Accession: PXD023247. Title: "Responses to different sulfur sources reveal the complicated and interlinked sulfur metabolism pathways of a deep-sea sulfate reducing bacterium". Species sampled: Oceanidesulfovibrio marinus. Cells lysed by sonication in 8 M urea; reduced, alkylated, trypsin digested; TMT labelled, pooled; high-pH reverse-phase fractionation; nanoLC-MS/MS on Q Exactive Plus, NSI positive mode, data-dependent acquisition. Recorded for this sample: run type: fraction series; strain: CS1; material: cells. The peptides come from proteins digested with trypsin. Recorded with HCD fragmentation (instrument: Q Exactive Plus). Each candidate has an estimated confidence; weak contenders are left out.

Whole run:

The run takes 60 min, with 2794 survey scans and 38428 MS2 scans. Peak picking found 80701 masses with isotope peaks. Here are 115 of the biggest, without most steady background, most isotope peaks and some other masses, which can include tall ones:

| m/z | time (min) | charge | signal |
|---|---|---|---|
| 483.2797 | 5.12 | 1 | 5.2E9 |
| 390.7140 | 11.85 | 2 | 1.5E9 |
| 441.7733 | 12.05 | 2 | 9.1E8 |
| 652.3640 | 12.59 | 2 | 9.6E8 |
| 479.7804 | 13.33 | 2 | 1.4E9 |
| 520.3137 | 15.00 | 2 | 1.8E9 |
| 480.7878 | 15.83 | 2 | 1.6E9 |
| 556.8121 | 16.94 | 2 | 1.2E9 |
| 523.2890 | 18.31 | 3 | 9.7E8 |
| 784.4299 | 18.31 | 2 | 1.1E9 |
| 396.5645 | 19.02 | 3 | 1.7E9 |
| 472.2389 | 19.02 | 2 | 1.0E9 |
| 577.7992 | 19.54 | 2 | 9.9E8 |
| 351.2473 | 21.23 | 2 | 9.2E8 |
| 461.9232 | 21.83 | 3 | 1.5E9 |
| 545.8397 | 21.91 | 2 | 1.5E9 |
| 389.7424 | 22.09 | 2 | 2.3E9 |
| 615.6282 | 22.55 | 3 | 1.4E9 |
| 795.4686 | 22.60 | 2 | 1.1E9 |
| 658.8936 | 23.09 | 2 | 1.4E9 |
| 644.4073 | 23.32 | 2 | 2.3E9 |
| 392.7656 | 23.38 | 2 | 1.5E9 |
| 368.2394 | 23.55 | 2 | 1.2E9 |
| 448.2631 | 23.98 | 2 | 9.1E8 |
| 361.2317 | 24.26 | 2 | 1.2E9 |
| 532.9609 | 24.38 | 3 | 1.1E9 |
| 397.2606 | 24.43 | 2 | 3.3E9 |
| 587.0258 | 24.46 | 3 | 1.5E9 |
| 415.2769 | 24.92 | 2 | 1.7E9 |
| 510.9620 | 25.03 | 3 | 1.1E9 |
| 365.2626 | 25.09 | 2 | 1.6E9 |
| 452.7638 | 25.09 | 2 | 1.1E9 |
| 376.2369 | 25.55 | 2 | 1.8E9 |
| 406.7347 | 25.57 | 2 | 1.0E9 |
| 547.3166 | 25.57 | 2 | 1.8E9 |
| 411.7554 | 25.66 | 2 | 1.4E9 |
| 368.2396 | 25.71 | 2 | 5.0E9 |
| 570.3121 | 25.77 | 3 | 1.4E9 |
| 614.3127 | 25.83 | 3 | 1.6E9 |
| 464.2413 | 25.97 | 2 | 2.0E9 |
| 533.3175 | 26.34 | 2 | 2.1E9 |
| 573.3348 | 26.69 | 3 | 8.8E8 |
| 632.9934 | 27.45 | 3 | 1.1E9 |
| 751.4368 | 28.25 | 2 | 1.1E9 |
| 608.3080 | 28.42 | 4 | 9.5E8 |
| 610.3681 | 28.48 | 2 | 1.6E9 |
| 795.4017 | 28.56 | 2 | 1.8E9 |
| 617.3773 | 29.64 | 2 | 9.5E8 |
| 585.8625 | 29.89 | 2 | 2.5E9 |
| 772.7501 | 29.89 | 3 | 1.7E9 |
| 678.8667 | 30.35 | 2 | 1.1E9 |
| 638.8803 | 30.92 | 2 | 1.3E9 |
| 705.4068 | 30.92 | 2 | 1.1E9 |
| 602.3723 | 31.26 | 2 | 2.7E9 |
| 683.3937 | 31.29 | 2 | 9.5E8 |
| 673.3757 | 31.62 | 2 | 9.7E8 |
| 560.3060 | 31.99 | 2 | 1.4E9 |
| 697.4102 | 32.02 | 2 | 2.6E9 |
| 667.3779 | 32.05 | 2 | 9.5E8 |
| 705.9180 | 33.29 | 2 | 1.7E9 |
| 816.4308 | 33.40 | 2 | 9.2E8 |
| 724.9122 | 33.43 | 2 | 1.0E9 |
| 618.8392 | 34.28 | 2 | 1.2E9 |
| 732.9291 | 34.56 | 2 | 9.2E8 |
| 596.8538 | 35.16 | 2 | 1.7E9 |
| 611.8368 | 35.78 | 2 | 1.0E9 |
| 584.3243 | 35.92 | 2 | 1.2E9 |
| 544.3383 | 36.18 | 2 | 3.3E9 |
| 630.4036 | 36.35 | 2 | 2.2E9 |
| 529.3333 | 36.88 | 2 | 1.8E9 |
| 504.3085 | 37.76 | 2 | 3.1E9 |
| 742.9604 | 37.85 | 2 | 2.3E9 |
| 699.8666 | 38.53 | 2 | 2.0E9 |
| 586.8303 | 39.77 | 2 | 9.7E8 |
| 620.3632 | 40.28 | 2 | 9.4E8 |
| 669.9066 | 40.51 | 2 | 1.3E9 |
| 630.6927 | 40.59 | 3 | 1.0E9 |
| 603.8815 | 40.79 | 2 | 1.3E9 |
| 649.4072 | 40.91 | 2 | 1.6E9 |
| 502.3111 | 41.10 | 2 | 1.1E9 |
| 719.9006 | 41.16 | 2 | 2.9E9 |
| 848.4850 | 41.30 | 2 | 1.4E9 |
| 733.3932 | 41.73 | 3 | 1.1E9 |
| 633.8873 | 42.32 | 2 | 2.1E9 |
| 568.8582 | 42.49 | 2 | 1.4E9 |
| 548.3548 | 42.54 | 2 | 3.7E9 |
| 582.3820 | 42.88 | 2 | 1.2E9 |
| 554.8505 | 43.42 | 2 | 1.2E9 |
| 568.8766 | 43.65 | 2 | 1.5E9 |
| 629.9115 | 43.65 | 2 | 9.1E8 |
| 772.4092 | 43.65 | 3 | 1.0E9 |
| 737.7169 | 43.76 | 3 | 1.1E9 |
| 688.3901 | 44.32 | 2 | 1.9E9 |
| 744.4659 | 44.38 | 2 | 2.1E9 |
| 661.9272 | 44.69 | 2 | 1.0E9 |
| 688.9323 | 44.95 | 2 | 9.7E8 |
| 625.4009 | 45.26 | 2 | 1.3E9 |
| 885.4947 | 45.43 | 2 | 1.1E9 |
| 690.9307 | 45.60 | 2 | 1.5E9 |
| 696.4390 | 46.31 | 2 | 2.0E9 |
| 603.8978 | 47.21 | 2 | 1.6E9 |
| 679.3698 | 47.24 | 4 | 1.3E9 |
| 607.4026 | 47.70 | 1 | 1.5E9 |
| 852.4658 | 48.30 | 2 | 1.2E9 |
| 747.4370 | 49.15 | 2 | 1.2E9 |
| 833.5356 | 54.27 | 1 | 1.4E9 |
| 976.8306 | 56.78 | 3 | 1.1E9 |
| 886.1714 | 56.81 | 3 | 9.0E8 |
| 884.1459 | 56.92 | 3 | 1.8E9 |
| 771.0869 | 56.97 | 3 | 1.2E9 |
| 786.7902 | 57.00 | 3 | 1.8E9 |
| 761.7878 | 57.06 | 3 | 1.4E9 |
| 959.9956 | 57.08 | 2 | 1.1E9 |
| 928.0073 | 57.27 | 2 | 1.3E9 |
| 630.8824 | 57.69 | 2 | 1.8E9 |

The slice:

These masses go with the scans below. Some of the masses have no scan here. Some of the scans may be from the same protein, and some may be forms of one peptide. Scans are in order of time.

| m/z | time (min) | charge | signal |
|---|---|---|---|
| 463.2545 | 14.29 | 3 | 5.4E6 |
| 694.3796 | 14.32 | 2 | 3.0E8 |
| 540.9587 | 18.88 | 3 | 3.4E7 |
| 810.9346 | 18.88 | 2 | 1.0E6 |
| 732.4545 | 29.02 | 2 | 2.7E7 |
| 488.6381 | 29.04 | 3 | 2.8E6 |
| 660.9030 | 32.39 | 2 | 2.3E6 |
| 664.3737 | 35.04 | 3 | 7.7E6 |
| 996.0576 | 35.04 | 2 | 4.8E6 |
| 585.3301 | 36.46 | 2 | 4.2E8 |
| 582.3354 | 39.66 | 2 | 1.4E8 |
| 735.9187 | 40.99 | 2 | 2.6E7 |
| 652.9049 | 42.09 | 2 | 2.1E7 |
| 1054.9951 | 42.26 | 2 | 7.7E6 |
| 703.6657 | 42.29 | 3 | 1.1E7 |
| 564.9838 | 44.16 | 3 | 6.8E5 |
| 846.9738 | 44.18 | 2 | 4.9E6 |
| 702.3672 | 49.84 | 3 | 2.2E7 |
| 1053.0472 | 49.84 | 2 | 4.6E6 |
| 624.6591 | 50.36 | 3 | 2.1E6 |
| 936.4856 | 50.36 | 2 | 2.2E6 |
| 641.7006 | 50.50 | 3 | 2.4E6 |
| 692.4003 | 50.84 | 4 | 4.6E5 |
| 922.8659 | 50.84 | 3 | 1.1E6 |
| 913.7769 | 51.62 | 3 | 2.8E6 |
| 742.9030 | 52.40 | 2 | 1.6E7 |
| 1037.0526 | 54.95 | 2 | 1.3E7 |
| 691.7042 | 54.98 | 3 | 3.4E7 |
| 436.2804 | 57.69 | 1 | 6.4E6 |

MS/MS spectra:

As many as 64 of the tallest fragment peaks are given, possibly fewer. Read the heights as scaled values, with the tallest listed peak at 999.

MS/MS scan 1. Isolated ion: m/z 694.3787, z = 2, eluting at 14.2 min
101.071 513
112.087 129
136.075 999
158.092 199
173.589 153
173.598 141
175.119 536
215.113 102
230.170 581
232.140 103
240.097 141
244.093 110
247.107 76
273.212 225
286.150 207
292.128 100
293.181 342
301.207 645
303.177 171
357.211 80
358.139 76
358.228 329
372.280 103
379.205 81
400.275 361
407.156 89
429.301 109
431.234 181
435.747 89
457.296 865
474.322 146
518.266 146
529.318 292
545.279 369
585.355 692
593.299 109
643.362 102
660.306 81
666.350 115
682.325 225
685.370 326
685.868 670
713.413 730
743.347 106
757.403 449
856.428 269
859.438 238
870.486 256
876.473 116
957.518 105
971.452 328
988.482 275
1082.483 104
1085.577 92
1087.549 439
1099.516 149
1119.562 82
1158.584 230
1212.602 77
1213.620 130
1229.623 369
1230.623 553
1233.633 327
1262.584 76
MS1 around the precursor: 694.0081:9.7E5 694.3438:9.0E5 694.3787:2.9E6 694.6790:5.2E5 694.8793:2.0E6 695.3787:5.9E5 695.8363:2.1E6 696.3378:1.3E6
Proposed peptides: {"(tmt)-AVENNISQAGR": "secure"}
Source protein: Protein translocase subunit SecD (secD, A0A6P1ZJF9)
Identified fragments:
101.071  imm Q
112.087  imm R-NH3
158.092  y1-NH3
175.119  y1
215.113  y2-NH3
230.170  cleaved tag
232.140  y2
244.093  int. EN
273.212  a1
286.150  y3-NH3
301.207  b1
303.177  y3
372.280  a2
400.275  b2
431.234  y4
518.266  y5
529.318  b3
643.362  b4
685.370  parent-H2O^2+
685.868  parent-NH3^2+
757.403  b5
859.438  y8
870.486  b6
957.518  b7
971.452  y9-NH3
988.482  y9
1085.577  b8
1087.549  y10

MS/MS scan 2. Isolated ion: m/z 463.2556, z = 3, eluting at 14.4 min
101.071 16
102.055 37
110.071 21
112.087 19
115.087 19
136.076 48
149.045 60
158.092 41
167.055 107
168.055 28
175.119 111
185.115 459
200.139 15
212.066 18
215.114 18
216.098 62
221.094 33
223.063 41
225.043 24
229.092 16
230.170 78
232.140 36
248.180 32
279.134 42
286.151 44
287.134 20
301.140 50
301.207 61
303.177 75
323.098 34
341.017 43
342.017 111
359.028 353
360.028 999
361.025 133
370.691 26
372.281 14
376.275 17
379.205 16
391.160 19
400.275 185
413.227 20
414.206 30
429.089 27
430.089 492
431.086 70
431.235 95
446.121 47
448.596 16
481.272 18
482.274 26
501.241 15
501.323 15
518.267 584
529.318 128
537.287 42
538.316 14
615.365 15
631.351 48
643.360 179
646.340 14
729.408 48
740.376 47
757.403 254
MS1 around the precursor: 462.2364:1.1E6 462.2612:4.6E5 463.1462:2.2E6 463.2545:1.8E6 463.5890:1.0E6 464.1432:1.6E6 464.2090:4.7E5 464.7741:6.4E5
Same neutral mass as scan 1, in a different charge state and at about the same time. Recurring here: scan 1's b3, b4, b5, y1, y2, y3, y4 and y5.
Proposed peptides: {"(tmt)-AVENNISQAGR": "secure"}
Source protein: Protein translocase subunit SecD (secD, A0A6P1ZJF9)
Identified fragments:
101.071  imm Q
102.055  imm E
112.087  imm R-NH3
158.092  y1-NH3
175.119  y1
215.114  y2-NH3
230.170  cleaved tag
232.140  y2
286.151  y3-NH3
287.134  int. SQA
301.207  b1
303.177  y3
372.281  a2
400.275  b2
413.227  y4-H2O
414.206  y4-NH3
431.235  y4
501.241  y5-NH3
501.323  a3
518.267  y5
529.318  b3
615.365  a4
631.351  y6
643.360  b4
729.408  a5
740.376  b5-NH3
757.403  b5

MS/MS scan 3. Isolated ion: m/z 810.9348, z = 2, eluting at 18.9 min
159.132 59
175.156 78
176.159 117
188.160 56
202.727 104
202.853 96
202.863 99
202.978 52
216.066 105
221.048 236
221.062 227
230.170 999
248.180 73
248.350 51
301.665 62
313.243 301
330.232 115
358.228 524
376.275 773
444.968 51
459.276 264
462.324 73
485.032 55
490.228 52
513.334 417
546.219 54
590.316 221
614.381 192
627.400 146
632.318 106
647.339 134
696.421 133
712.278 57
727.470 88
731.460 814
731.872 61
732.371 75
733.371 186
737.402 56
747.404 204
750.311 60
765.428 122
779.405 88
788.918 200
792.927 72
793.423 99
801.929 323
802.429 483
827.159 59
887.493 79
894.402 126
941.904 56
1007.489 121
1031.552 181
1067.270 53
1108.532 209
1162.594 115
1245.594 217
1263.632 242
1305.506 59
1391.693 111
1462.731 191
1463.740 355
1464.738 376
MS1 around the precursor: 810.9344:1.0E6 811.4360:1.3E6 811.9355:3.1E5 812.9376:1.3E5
Proposed peptides: {"(tmt)-QTMGSC(cam)LTHK(tmt)": "secure"}
Source protein: Serine hydroxymethyltransferase (glyA, A0ABX6NE86)
Identified fragments:
230.170  cleaved tag
330.232  a1
358.228  b1
376.275  y1
459.276  b2
513.334  y2
590.316  b3
614.381  y3
632.318  y9^2+
647.339  b4
727.470  y4
801.929  parent-H2O^2+
802.429  parent-NH3^2+
887.493  y5
894.402  b6
1007.489  b7
1031.552  y7
1108.532  b8
1162.594  y8
1245.594  b9
1263.632  y9

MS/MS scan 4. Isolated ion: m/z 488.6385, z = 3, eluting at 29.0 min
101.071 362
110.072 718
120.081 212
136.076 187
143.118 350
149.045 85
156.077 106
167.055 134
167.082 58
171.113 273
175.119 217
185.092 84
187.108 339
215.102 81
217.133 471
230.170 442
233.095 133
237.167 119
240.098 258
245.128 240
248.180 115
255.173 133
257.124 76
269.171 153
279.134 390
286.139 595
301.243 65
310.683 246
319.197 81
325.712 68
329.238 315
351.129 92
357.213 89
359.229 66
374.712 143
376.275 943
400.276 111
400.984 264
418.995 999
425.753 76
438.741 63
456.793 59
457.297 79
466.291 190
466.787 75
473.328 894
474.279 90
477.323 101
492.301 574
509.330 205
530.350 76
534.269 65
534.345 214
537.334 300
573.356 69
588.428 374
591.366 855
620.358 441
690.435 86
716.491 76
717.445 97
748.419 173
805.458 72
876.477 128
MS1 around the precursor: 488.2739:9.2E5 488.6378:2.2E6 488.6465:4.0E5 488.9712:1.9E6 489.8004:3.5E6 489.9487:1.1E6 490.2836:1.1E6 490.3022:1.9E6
Proposed peptides: {"(tmt)-VYQQQVLK(tmt)": "secure"}
Source protein: Serine hydroxymethyltransferase (glyA, A0ABX6NE86)
Identified fragments:
101.071  imm Q
136.076  imm Y
230.170  cleaved tag
301.243  a1
329.238  b1
376.275  y1
492.301  b2
588.428  y3
620.358  b3
716.491  y4
748.419  b4
876.477  b5

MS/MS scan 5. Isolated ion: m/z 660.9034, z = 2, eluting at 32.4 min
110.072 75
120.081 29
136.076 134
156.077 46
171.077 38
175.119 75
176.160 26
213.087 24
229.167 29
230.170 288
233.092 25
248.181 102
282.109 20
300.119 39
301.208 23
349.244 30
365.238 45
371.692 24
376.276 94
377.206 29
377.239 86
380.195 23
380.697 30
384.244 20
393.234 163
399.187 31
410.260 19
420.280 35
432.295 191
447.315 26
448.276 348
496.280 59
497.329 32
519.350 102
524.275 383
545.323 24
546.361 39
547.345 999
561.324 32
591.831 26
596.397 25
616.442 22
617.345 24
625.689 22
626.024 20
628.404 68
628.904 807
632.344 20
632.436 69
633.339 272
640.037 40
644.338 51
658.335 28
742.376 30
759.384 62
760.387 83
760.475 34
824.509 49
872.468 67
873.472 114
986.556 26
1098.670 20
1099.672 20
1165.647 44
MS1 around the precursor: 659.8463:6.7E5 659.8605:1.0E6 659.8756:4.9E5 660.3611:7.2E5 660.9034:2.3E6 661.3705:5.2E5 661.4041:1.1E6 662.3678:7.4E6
Proposed peptides: {"(tmt)-M(ox)AIVLDGK(tmt)": "probable"}
Source protein: Protein translocase subunit SecD (secD, A0A6P1ZJF9)
Identified fragments:
230.170  cleaved tag
376.276  y1
377.206  b1
384.244  b2-CH4SO
497.329  b3-CH4SO
561.324  b3
596.397  b4-CH4SO
628.904  parent-CH4SO^2+
760.475  y5
824.509  b6-CH4SO

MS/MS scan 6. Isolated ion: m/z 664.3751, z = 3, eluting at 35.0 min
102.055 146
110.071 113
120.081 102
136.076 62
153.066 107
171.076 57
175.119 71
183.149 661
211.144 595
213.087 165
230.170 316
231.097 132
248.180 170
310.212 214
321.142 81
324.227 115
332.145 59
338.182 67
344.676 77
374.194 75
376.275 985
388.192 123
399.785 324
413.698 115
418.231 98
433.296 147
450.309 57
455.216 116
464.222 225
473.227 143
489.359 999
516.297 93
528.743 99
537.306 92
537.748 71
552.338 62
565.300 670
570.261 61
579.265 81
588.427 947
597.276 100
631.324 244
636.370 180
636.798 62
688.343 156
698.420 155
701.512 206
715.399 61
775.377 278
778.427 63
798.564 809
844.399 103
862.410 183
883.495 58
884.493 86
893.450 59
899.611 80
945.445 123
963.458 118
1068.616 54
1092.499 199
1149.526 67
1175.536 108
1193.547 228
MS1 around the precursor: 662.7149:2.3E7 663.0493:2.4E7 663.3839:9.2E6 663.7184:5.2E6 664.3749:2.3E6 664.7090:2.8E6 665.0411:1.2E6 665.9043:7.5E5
Proposed peptides: {"(tmt)-TNADGSSTETPIVLK(tmt)": "secure"}
Source protein: Protein translocase subunit SecD (secD, A0A6P1ZJF9)
Identified fragments:
102.055  imm E
183.149  int. PI-CO
211.144  int. PI
213.087  int. TE-H2O
230.170  cleaved tag
231.097  int. TE
310.212  int. PIV
332.145  int. TET
376.275  y1
399.785  y5^2+
450.309  y6^2+
489.359  y2
516.297  b3
588.427  y3
631.324  b4
688.343  b5
701.512  y4
775.377  b6
798.564  y5
844.399  b7-H2O
862.410  b7
899.611  y6
945.445  b8-H2O
963.458  b8
1092.499  b9
1175.536  b10-H2O
1193.547  b10

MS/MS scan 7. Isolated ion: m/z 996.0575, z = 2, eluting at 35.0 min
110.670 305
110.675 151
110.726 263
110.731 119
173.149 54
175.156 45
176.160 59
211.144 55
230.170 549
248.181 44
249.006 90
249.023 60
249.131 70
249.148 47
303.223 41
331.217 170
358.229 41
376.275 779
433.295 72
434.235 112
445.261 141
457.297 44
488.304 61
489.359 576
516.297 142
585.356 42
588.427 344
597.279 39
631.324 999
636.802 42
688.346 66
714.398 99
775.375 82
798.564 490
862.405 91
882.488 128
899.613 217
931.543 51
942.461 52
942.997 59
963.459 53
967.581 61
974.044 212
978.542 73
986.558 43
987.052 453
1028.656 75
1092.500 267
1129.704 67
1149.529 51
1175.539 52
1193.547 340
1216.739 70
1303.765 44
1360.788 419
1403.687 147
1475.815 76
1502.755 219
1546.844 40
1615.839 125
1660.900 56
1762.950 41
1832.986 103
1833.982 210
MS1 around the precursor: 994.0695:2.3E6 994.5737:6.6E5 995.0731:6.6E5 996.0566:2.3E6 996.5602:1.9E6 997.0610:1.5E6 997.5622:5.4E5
The same neutral mass as scan 6, at another charge and at about the same time. The peaks in common include that scan's b8, b9, b10, y1, y2, y3, y5 and y6.
Proposed peptides: {"(tmt)-TNADGSSTETPIVLK(tmt)": "secure"}
Source protein: Protein translocase subunit SecD (secD, A0A6P1ZJF9)
Identified fragments:
211.144  int. PI
230.170  cleaved tag
303.223  a1
331.217  b1
376.275  y1
445.261  b2
488.304  a3
489.359  y2
516.297  b3
588.427  y3
631.324  b4
688.346  b5
775.375  b6
798.564  y5
862.405  b7
899.613  y6
963.459  b8
987.052  parent-H2O^2+
1028.656  y7
1092.500  b9
1129.704  y8
1175.539  b10-H2O
1193.547  b10
1216.739  y9
1303.765  y10
1360.788  y11
1403.687  b12
1475.815  y12
1502.755  b13
1546.844  y13
1615.839  b14
1660.900  y14

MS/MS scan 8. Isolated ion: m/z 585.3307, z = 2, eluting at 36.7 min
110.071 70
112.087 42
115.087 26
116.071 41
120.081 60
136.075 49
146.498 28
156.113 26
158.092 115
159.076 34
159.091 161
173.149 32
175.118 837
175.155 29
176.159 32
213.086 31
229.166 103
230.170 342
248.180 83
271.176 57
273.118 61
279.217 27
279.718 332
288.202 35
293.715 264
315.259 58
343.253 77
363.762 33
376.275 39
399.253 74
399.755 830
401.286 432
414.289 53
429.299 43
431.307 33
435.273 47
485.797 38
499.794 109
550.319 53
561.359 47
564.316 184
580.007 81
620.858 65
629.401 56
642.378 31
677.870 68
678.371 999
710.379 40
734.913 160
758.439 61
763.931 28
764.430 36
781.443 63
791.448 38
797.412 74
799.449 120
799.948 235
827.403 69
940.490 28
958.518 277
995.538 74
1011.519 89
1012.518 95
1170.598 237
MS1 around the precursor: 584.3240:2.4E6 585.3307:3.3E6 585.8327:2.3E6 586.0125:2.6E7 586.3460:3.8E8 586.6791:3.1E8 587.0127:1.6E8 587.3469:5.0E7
Proposed peptides: {"(tmt)-IAFYGVDR": "secure"}
Source protein: Serine hydroxymethyltransferase (glyA, A0ABX6NE86)
Identified fragments:
112.087  imm R-NH3
120.081  imm F
136.075  imm Y
158.092  y1-NH3
175.118  y1
230.170  cleaved tag
273.118  y2-NH3
315.259  a1
343.253  b1
414.289  b2
561.359  b3
781.443  b5
827.403  y7
995.538  b7

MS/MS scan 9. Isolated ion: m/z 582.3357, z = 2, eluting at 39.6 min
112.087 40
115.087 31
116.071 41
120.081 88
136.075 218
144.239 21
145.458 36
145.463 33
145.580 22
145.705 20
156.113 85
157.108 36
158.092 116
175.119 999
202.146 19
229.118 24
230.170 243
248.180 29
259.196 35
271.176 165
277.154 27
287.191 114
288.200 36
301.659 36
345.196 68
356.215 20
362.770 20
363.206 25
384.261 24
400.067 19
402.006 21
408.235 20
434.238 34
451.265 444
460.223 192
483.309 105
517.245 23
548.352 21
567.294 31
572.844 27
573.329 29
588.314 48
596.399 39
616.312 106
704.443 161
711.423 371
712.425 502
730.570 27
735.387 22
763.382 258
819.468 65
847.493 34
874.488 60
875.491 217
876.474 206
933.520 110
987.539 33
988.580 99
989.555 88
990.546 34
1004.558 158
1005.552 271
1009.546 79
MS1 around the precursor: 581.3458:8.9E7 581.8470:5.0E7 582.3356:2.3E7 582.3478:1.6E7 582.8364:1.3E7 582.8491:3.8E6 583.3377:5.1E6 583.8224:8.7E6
Proposed peptides: {"(tmt)-DDGVFILR": "secure"}
Source protein: Protein translocase subunit SecD (secD, A0A6P1ZJF9)
Identified fragments:
112.087  imm R-NH3
120.081  imm F
157.108  y1-H2O
158.092  y1-NH3
175.119  y1
230.170  cleaved tag
271.176  y2-NH3
288.200  y2
345.196  b1
384.261  y3-NH3
460.223  b2
517.245  b3
548.352  y4
573.329  parent-H2O^2+
588.314  a4
616.312  b4
704.443  y6
735.387  a5
763.382  b5
819.468  y7
989.555  b7

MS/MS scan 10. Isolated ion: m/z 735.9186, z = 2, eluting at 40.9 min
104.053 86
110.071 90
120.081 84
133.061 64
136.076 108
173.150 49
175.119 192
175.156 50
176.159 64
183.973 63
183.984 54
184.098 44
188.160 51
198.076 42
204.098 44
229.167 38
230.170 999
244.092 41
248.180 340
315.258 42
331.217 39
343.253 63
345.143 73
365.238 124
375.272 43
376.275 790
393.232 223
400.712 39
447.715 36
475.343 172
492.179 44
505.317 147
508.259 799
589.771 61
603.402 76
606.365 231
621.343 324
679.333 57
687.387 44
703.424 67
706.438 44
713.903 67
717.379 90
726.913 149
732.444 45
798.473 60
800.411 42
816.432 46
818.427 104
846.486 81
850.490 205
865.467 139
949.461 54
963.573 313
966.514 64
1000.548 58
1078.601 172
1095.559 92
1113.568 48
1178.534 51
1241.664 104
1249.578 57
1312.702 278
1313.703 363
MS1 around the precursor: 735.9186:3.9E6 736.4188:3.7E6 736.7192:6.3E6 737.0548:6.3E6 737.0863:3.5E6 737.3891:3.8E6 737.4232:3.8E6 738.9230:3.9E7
Proposed peptides: {"(tmt)-YDLIMTEK(tmt)": "secure"}
Source protein: Protein translocase subunit SecD (secD, A0A6P1ZJF9)
Identified fragments:
104.053  imm M
136.076  imm Y
230.170  cleaved tag
365.238  a1
376.275  y1
393.232  b1
505.317  y2
508.259  b2
606.365  y3
621.343  b3
726.913  parent-H2O^2+
850.490  y5
865.467  b5
963.573  y6
966.514  b6
1078.601  y7
1095.559  b7
Looks chimeric with: (tmt)-MLNETMNDALNEQVK(tmt) (3+), giving y2 475.343, y3 603.402, b4 717.379, y4 732.444, b5 818.427, y5 846.486, b6 949.461, b8 1178.534, b9 1249.578

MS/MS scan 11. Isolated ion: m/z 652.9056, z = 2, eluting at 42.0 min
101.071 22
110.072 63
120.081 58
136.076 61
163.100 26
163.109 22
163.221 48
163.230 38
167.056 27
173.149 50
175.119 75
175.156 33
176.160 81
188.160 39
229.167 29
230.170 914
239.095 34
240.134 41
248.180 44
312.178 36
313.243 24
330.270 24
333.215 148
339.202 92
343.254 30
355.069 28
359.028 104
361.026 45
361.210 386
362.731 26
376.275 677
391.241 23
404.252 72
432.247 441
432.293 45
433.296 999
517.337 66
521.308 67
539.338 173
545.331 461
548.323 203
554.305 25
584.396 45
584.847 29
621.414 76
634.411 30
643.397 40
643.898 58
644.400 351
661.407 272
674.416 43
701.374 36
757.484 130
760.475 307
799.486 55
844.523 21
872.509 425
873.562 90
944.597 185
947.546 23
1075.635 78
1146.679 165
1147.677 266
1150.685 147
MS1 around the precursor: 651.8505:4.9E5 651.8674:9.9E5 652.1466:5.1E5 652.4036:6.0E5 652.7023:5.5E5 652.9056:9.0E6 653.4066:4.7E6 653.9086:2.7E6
Against scan 5, this peptide measures about 16.00 Da lighter. Recurring here: scan 5's y1 and y5. Shifted by that mass: scan 5's b1 to 361.210, b3 to 545.331.
Proposed peptides: {"(tmt)-MAIVLDGK(tmt)": "secure"}
Source protein: Protein translocase subunit SecD (secD, A0A6P1ZJF9)
Identified fragments:
230.170  cleaved tag
333.215  a1
361.210  b1
376.275  y1
404.252  a2
432.247  b2
433.296  y2
517.337  a3
545.331  b3
548.323  y3
643.397  y4-H2O
643.898  parent-H2O^2+
644.400  b4
661.407  y4
757.484  b5
760.475  y5
872.509  b6
873.562  y6
944.597  y7

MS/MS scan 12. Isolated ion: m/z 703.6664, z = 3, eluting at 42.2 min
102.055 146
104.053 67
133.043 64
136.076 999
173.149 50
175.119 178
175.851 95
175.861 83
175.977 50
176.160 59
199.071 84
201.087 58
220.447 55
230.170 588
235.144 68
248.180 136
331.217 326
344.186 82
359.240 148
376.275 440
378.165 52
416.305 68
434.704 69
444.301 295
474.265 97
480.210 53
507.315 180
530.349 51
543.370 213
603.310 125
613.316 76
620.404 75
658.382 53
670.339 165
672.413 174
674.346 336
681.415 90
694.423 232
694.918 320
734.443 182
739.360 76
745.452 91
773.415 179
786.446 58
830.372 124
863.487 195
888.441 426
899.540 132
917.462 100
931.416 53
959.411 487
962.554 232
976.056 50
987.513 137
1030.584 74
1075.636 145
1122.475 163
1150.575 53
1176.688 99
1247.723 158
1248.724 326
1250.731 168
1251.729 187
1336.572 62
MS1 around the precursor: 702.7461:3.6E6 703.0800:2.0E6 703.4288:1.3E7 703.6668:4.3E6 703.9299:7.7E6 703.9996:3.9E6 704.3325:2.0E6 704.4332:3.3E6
Proposed peptides: {"(tmt)-YYGGC(cam)EYVDVAEDIAR": "secure"}
Source protein: Serine hydroxymethyltransferase (glyA, A0ABX6NE86)
Identified fragments:
102.055  imm E
133.043  imm C(cam)
136.076  imm Y
175.119  y1
230.170  cleaved tag
359.240  y3
378.165  int. YVD
474.265  y4
603.310  y5
613.316  b3
670.339  b4
674.346  y6
773.415  y7
830.372  b5
888.441  y8
931.416  a6
959.411  b6
987.513  y9
1122.475  b7
1150.575  y10
1336.572  b9
Looks chimeric with: (tmt)-TIVENLMK(tmt) (2+), giving y1 376.275, b2 444.301, y2 507.315, b3 543.370, y3 620.404, b4 672.413, y4 734.443, y5 863.487, b6 899.540, y6 962.554, b7 1030.584, y7 1075.636

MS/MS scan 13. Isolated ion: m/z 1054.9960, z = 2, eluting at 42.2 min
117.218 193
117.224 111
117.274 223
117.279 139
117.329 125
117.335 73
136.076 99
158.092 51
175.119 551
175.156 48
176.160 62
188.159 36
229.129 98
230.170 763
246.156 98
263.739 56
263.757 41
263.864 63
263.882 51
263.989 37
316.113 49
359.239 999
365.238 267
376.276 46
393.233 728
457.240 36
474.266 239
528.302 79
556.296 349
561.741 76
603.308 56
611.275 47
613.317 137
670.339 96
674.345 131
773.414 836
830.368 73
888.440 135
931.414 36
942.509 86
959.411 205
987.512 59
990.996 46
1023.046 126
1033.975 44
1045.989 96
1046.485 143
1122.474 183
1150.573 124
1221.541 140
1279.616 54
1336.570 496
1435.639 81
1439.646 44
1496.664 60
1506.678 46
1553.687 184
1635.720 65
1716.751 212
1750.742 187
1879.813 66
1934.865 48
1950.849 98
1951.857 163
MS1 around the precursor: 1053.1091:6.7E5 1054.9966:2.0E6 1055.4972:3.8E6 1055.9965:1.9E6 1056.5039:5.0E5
Same neutral mass as scan 12, in a different charge state and at about the same time. The peaks in common include scan 12's y3, y4, y5, y6, y7, y8, y9 and y10.
Proposed peptides: {"(tmt)-YYGGC(cam)EYVDVAEDIAR": "secure"}
Source protein: Serine hydroxymethyltransferase (glyA, A0ABX6NE86)
Identified fragments:
136.076  imm Y
158.092  y1-NH3
175.119  y1
229.129  y2-NH3
230.170  cleaved tag
246.156  y2
316.113  int. AED
359.239  y3
365.238  a1
393.233  b1
457.240  y4-NH3
474.266  y4
528.302  a2
556.296  b2
603.308  y5
613.317  b3
670.339  b4
674.345  y6
773.414  y7
830.368  b5
888.440  y8
931.414  a6
959.411  b6
987.512  y9
1045.989  parent-H2O^2+
1046.485  parent-NH3^2+
1122.474  b7
1150.573  y10
1221.541  b8
1279.616  y11
1336.570  b9
1435.639  b10
1439.646  y12
1496.664  y13
1506.678  b11
1553.687  y14
1635.720  b12
1716.751  y15
1750.742  b13
1934.865  b15

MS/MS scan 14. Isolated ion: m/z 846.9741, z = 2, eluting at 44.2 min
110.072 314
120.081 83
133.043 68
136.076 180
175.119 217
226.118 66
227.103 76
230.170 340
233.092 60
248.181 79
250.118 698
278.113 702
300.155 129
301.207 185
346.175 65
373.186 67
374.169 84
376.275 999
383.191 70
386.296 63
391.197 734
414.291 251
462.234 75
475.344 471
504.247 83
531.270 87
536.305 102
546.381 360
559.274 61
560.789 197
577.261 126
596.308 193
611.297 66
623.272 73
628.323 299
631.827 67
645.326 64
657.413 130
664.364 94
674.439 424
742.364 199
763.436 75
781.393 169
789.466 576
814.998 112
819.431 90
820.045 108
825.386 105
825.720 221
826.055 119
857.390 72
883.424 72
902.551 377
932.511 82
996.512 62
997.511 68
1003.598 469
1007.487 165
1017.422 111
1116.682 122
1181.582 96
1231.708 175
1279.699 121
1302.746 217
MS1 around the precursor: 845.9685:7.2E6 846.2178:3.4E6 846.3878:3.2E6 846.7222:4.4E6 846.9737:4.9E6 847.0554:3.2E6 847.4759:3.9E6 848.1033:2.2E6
Proposed peptides: {"NYLADLTLDQAVK(tmt)": "secure"}
Source protein: Protein translocase subunit SecD (secD, A0A6P1ZJF9)
Identified fragments:
136.076  imm Y
230.170  cleaved tag
250.118  a2
278.113  b2
300.155  int. LAD
373.186  b3-H2O
374.169  b3-NH3
376.275  y1
391.197  b3
462.234  b4
475.344  y2
546.381  y3
577.261  b5
657.413  y4-NH3
674.439  y4
789.466  y5
902.551  y6
1003.598  y7
1116.682  y8
1231.708  y9
1302.746  y10

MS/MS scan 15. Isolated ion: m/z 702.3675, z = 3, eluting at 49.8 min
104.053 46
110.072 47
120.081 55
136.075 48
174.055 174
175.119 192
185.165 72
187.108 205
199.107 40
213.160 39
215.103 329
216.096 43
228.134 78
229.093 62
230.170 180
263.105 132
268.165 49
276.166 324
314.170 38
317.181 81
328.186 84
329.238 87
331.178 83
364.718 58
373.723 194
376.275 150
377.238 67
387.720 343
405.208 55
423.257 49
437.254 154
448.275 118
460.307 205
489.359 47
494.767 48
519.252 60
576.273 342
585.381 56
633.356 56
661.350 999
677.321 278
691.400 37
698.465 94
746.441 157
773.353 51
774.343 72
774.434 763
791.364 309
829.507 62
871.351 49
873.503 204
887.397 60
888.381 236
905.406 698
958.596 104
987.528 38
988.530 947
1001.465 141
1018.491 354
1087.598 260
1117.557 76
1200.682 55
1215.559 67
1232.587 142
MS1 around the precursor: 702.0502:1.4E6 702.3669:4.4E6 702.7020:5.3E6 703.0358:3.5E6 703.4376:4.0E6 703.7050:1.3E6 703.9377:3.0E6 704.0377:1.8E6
Proposed peptides: {"(tmt)-VGGW(diox)IVDVLNNTGNETR": "probable"}
Source protein: Serine hydroxymethyltransferase (glyA, A0ABX6NE86)
Identified fragments:
175.119  y1
185.165  int. IV-CO
187.108  int. VD-CO
213.160  int. IV
215.103  int. VD
216.096  int. NT
228.134  int. LN
229.093  int. NN
230.170  cleaved tag
276.166  y2
314.170  int. VDV
328.186  int. IVD
329.238  b1
405.208  y3
519.252  y4
576.273  y5
633.356  a4
661.350  b4
677.321  y6
746.441  a5
773.353  y7-H2O
774.343  y7-NH3
774.434  b5
791.364  y7
873.503  b6
887.397  y8-H2O
888.381  y8-NH3
905.406  y8
988.530  b7
1001.465  y9-NH3
1018.491  y9
1087.598  b8
1117.557  y10
1200.682  b9
1215.559  y11-NH3
1232.587  y11

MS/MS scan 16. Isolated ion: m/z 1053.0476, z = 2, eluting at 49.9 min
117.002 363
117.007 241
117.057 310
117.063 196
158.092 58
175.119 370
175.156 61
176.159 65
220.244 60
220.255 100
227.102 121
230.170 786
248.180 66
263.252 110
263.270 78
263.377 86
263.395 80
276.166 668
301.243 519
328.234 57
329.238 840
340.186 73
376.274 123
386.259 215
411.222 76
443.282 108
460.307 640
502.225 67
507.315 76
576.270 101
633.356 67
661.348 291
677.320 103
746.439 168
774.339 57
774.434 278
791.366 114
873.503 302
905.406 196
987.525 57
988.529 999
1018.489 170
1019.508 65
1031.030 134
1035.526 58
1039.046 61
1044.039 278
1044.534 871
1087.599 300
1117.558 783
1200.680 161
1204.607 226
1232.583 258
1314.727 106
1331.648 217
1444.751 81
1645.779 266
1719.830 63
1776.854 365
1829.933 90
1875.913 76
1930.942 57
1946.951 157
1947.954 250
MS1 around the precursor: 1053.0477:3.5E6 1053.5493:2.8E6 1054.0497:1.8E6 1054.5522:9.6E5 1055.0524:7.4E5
Same neutral mass as scan 15, at another charge and at about the same time. Recurring here: that scan's y2, y5, y6, y7, y8, y9, y10 and y11.
Proposed peptides: {"(tmt)-VGGW(diox)IVDVLNNTGNETR": "probable"}
Source protein: Serine hydroxymethyltransferase (glyA, A0ABX6NE86)
Identified fragments:
158.092  y1-NH3
175.119  y1
230.170  cleaved tag
276.166  y2
301.243  a1
329.238  b1
386.259  b2
443.282  b3
502.225  y4-NH3
576.270  y5
633.356  a4
661.348  b4
677.320  y6
746.439  a5
774.339  y7-NH3
774.434  b5
791.366  y7
873.503  b6
905.406  y8
988.529  b7
1018.489  y9
1044.039  parent-H2O^2+
1044.534  parent-NH3^2+
1087.599  b8
1117.558  y10
1200.680  b9
1232.583  y11
1314.727  b10
1331.648  y12
1444.751  y13
1645.779  y14-NH3
1719.830  y15
1776.854  y16
1829.933  b15

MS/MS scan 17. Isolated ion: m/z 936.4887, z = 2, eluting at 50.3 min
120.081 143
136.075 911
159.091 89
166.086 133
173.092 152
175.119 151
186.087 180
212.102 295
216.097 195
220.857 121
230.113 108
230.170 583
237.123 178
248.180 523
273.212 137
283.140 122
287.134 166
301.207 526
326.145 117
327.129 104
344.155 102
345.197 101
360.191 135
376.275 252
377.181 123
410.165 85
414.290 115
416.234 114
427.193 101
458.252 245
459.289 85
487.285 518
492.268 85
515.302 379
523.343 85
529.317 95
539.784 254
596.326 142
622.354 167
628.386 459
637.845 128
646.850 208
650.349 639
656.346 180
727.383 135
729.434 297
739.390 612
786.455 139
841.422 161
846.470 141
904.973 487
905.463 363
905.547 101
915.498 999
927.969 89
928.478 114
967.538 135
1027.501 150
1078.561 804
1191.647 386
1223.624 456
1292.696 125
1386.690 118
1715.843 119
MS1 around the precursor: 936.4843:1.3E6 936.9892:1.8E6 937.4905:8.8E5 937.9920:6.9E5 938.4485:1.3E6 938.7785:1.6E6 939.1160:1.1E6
Proposed peptides: {"(tmt)-DAVLTGEYITNAGTAF": "secure"}
Source protein: Protein translocase subunit SecD (secD, A0A6P1ZJF9)
Identified fragments:
120.081  imm F
136.075  imm Y
166.086  y1
212.102  int. AGT-H2O
230.113  int. AGT
230.170  cleaved tag
237.123  y2
287.134  int. TNA
344.155  int. TNAG
345.197  b1
377.181  y4-H2O
416.234  b2
515.302  b3
628.386  b4
729.434  b5
786.455  b6
915.498  b7
927.969  parent-NH3^2+
928.478  parent-NH3^2+ M+1
1078.561  b8
1191.647  b9
1292.696  b10

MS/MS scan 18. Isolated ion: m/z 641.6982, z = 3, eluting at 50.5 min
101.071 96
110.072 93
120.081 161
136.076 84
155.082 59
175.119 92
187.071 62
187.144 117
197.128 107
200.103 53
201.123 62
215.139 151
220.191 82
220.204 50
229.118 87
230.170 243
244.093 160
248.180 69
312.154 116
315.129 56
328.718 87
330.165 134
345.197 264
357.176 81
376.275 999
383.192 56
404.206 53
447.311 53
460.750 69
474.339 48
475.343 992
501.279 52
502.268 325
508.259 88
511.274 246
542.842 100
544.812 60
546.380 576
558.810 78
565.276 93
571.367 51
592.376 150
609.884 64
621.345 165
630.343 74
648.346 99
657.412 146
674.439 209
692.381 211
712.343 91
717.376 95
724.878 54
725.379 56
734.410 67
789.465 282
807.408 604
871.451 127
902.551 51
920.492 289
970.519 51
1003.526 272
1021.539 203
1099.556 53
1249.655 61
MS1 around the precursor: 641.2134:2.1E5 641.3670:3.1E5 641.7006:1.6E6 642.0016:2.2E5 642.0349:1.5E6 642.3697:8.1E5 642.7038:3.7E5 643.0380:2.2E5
Against scan 14, the neutral mass is about 230.14 Da heavier. Shared peaks include scan 14's y1, y2, y3, y4, y5 and y6. Shifted by that mass: scan 14's b2 to 508.259, b3 to 621.345, b4 to 692.381, b5 to 807.408.
Proposed peptides: {"(tmt)-N(deam)YLADLTLDQAVK(tmt)": "secure"}
Source protein: Protein translocase subunit SecD (secD, A0A6P1ZJF9)
Identified fragments:
101.071  imm Q
136.076  imm Y
187.071  int. AD
187.144  int. LT-CO
197.128  int. LT-H2O
200.103  int. QA
201.123  int. DL-CO
215.139  int. LT
229.118  int. DL
230.170  cleaved tag
244.093  int. DQ
312.154  int. DLT-H2O
315.129  int. DQA
330.165  int. DLT
345.197  b1
357.176  int. LDQ
376.275  y1
475.343  y2
508.259  b2
546.380  y3
621.345  b3
657.412  y4-NH3
674.439  y4
692.381  b4
789.465  y5
807.408  b5
902.551  y6
920.492  b6
1003.526  b7-H2O
1021.539  b7
1249.655  b9

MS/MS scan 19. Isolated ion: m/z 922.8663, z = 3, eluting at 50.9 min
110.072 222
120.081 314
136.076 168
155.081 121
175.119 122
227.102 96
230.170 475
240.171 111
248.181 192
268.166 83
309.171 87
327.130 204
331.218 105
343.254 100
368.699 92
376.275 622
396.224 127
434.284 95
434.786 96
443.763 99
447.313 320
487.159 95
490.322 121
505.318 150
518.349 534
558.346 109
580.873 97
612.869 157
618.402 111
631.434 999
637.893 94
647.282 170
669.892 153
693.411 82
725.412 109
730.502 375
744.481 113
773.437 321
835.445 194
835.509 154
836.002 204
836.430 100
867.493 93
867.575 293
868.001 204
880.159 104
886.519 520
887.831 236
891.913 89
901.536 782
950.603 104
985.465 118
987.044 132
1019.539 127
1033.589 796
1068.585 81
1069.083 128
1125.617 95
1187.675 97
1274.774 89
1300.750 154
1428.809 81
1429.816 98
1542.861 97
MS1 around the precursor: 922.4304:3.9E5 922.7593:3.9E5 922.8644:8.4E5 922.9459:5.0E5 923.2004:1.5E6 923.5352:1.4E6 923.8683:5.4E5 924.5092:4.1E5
Proposed peptides: {"(tmt)-TLNSQIFPGIQGGPLM(ox)HVIAAK(tmt)": "secure"}
Source protein: Serine hydroxymethyltransferase (glyA, A0ABX6NE86)
Identified fragments:
110.072  imm H
120.081  imm F
155.081  int. PG
230.170  cleaved tag
268.166  int. PGI
331.218  b1
376.275  y1
396.224  int. PGIQ
434.284  y6^2+
434.786  y6^2+ M+1
447.313  y2
518.349  y3
558.346  b3
580.873  y9-CH4SO^2+
612.869  y9^2+
631.434  y4
637.893  y11-CH4SO^2+
669.892  y11^2+
725.412  y12-NH3^2+
730.502  y5
773.437  b5
867.493  y15^2+
886.519  b6
901.536  parent-CH4SO^3+
950.603  y7-CH4SO
1033.589  b7
1068.585  b18^2+
1069.083  b18^2+ M+1
1274.774  y11-CH4SO
1300.750  b10
1428.809  b11
1429.816  b11 M+1
1542.861  b13

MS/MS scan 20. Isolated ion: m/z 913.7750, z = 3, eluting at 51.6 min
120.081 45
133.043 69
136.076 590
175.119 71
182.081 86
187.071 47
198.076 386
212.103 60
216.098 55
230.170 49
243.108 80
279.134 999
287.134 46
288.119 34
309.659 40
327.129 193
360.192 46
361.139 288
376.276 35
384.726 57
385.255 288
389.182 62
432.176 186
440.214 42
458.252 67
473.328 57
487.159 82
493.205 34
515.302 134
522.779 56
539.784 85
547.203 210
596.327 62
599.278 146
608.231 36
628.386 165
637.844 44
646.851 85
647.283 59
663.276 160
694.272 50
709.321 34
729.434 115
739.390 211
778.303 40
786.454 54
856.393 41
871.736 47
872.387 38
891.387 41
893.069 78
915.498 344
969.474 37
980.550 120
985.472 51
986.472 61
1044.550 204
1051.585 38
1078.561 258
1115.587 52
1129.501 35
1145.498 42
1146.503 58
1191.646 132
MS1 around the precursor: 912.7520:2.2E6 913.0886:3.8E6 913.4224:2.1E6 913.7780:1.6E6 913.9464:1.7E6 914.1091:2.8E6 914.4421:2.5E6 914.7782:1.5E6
Against scan 17, this peptide measures about 867.34 Da heavier. Shared peaks include scan 17's b3, b4, b5, b6, b7, b8 and b9.
Proposed peptides: {"(tmt)-DAVLTGEYITNAGTAFDSYNQPY": "probable"}
Source protein: Protein translocase subunit SecD (secD, A0A6P1ZJF9)
Identified fragments:
120.081  imm F
136.076  imm Y
182.081  y1
230.170  cleaved tag
243.108  int. NAG
279.134  y2
287.134  int. TNA
288.119  int. TGE
389.182  y3-H2O
493.205  int. SYNQ
515.302  b3
628.386  b4
729.434  b5
786.454  b6
915.498  b7
1078.561  b8
1191.646  b9

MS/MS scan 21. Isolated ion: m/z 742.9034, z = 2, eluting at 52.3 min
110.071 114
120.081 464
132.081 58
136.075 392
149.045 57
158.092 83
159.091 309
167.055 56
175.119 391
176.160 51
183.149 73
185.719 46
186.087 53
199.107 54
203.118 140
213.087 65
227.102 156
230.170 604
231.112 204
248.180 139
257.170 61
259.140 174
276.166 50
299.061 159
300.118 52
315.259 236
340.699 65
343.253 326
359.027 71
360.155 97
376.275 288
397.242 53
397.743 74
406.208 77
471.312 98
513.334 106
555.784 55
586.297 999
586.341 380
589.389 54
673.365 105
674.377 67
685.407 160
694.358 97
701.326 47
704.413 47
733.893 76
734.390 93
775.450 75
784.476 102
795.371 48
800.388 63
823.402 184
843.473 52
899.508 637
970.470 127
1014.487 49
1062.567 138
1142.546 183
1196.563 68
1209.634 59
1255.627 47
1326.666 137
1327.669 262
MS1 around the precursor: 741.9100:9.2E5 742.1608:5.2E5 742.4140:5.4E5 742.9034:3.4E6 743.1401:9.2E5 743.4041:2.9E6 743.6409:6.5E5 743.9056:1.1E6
Proposed peptides: {"(tmt)-IQDVVDYFTR": "secure"}
Source protein: YihY family inner membrane protein (E8L03_10415, A0ABX6NHV3)
Identified fragments:
120.081  imm F
136.075  imm Y
158.092  y1-NH3
175.119  y1
230.170  cleaved tag
259.140  y2-NH3
276.166  y2
315.259  a1
343.253  b1
406.208  y3-NH3
471.312  b2
586.297  y4
586.341  b3
685.407  b4
701.326  y5
733.893  parent-H2O^2+
734.390  parent-NH3^2+
784.476  b5
800.388  y6
899.508  b6
1014.487  y8
1062.567  b7
1142.546  y9
1209.634  b8

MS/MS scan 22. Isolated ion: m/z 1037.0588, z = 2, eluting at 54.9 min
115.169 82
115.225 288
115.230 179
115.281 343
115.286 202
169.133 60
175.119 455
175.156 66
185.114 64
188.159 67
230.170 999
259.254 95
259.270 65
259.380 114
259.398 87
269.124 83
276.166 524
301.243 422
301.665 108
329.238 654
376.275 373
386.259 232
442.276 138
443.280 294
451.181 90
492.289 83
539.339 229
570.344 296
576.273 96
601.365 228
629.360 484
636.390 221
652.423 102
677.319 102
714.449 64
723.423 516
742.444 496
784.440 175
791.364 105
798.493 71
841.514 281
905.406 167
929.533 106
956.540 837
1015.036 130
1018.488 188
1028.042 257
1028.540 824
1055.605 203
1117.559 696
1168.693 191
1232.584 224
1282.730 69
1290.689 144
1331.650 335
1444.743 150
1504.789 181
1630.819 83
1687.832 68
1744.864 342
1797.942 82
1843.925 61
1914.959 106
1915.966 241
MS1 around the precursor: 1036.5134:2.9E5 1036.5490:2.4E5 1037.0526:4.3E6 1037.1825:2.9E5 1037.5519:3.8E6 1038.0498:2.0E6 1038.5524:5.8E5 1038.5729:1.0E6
Relative to scan 16, the neutral mass is about 31.98 Da lighter. Recurring here: that scan's y6, y7, y8, y9, y10, y11, y12 and y13. Moved by the same mass: scan 16's b4 to 629.360, b5 to 742.444, b6 to 841.514, b7 to 956.540, b8 to 1055.605.
Proposed peptides: {"(tmt)-VGGWIVDVLNNTGNETR": "probable"}
Source protein: Serine hydroxymethyltransferase (glyA, A0ABX6NE86)
Identified fragments:
175.119  y1
230.170  cleaved tag
276.166  y2
301.243  a1
329.238  b1
386.259  b2
443.280  b3
576.273  y5
601.365  a4
629.360  b4
677.319  y6
714.449  a5
742.444  b5
791.364  y7
841.514  b6
905.406  y8
956.540  b7
1018.488  y9
1028.042  parent-H2O^2+
1028.540  parent-NH3^2+
1055.605  b8
1117.559  y10
1168.693  b9
1232.584  y11
1282.730  b10
1331.650  y12
1444.743  y13
1630.819  y14
1687.832  y15
1744.864  y16
1797.942  b15

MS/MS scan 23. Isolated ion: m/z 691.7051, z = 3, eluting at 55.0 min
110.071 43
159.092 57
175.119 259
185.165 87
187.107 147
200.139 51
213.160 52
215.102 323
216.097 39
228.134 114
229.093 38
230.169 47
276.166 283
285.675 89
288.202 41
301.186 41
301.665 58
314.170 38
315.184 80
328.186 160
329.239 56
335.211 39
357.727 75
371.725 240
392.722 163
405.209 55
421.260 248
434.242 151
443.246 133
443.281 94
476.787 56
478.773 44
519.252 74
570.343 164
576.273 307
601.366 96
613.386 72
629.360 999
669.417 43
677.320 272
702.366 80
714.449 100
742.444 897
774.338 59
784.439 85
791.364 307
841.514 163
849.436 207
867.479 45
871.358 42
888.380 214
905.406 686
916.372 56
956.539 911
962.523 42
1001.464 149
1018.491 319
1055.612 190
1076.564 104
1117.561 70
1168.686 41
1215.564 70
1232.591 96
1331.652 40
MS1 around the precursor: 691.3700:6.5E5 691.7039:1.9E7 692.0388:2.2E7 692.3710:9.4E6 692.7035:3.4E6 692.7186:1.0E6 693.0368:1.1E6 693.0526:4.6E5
The same neutral mass as scan 22, in a different charge state and at about the same time. Recurring here: scan 22's y5, y6, y7, y8, y9, y10, y11 and y12.
Proposed peptides: {"(tmt)-VGGWIVDVLNNTGNETR": "secure"}
Source protein: Serine hydroxymethyltransferase (glyA, A0ABX6NE86)
Identified fragments:
159.092  imm W
175.119  y1
185.165  int. IV-CO
187.107  int. VD-CO
200.139  int. LN-CO
213.160  int. IV
215.102  int. VD
216.097  int. NT
228.134  int. LN
229.093  int. NN
230.169  cleaved tag
276.166  y2
314.170  int. VDV
328.186  int. IVD
329.239  b1
405.209  y3
443.281  b3
519.252  y4
576.273  y5
601.366  a4
629.360  b4
677.320  y6
714.449  a5
742.444  b5
774.338  y7-NH3
791.364  y7
841.514  b6
888.380  y8-NH3
905.406  y8
956.539  b7
1001.464  y9-NH3
1018.491  y9
1055.612  b8
1117.561  y10
1168.686  b9
1215.564  y11-NH3
1232.591  y11
1331.652  y12

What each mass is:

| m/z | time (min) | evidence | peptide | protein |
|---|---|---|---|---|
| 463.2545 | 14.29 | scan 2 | (tmt)-AVENNISQAGR | secD |
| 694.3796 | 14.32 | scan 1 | (tmt)-AVENNISQAGR | secD |
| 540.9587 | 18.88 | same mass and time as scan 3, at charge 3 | (tmt)-QTMGSC(cam)LTHK(tmt) | glyA |
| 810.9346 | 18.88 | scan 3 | (tmt)-QTMGSC(cam)LTHK(tmt) | glyA |
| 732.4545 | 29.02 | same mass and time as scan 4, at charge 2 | (tmt)-VYQQQVLK(tmt) | glyA |
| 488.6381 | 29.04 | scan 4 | (tmt)-VYQQQVLK(tmt) | glyA |
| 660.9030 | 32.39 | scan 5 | (tmt)-M(ox)AIVLDGK(tmt) | secD |
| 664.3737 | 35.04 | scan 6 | (tmt)-TNADGSSTETPIVLK(tmt) | secD |
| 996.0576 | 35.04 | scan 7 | (tmt)-TNADGSSTETPIVLK(tmt) | secD |
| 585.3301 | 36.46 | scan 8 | (tmt)-IAFYGVDR | glyA |
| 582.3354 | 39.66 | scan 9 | (tmt)-DDGVFILR | secD |
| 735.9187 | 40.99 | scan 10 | (tmt)-YDLIMTEK(tmt) | secD |
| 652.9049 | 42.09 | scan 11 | (tmt)-MAIVLDGK(tmt) | secD |
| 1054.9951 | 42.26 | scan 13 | (tmt)-YYGGC(cam)EYVDVAEDIAR | glyA |
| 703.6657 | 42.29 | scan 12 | (tmt)-YYGGC(cam)EYVDVAEDIAR | glyA |
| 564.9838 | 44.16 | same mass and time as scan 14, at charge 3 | NYLADLTLDQAVK(tmt) | secD |
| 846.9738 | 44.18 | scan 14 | NYLADLTLDQAVK(tmt) | secD |
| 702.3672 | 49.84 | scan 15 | (tmt)-VGGW(diox)IVDVLNNTGNETR | glyA |
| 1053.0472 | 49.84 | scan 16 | (tmt)-VGGW(diox)IVDVLNNTGNETR | glyA |
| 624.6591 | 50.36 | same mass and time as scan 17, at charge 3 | (tmt)-DAVLTGEYITNAGTAF | secD |
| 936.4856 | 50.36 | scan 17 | (tmt)-DAVLTGEYITNAGTAF | secD |
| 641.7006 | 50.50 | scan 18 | (tmt)-N(deam)YLADLTLDQAVK(tmt) | secD |
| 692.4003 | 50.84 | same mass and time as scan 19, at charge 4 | (tmt)-TLNSQIFPGIQGGPLM(ox)HVIAAK(tmt) | glyA |
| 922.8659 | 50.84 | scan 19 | (tmt)-TLNSQIFPGIQGGPLM(ox)HVIAAK(tmt) | glyA |
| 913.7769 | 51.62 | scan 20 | (tmt)-DAVLTGEYITNAGTAFDSYNQPY | secD |
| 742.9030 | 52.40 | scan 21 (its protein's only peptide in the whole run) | (tmt)-IQDVVDYFTR | YihY family inner membrane protein (A0ABX6NHV3) (rests on one peptide) |
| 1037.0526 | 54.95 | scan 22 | (tmt)-VGGWIVDVLNNTGNETR | glyA |
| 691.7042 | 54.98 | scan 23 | (tmt)-VGGWIVDVLNNTGNETR | glyA |
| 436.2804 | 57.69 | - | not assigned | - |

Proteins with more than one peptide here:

- Scans 1, 2, 5, 6, 7, 9, 10, 11, 14, 17, 18 and 20: 8 peptides of Protein translocase subunit SecD (secD, A0A6P1ZJF9). These scans cover residues 65-75, 83-90, 138-145, 148-160, 239-253, 255-277 and 302-309 of its 534 residues.
- Scans 3, 4, 8, 12, 13, 15, 16, 19, 22 and 23: 6 peptides of Serine hydroxymethyltransferase (glyA, A0ABX6NE86). These scans cover residues 41-50, 60-75, 138-145, 245-266, 280-287 and 376-392 of its 412 residues.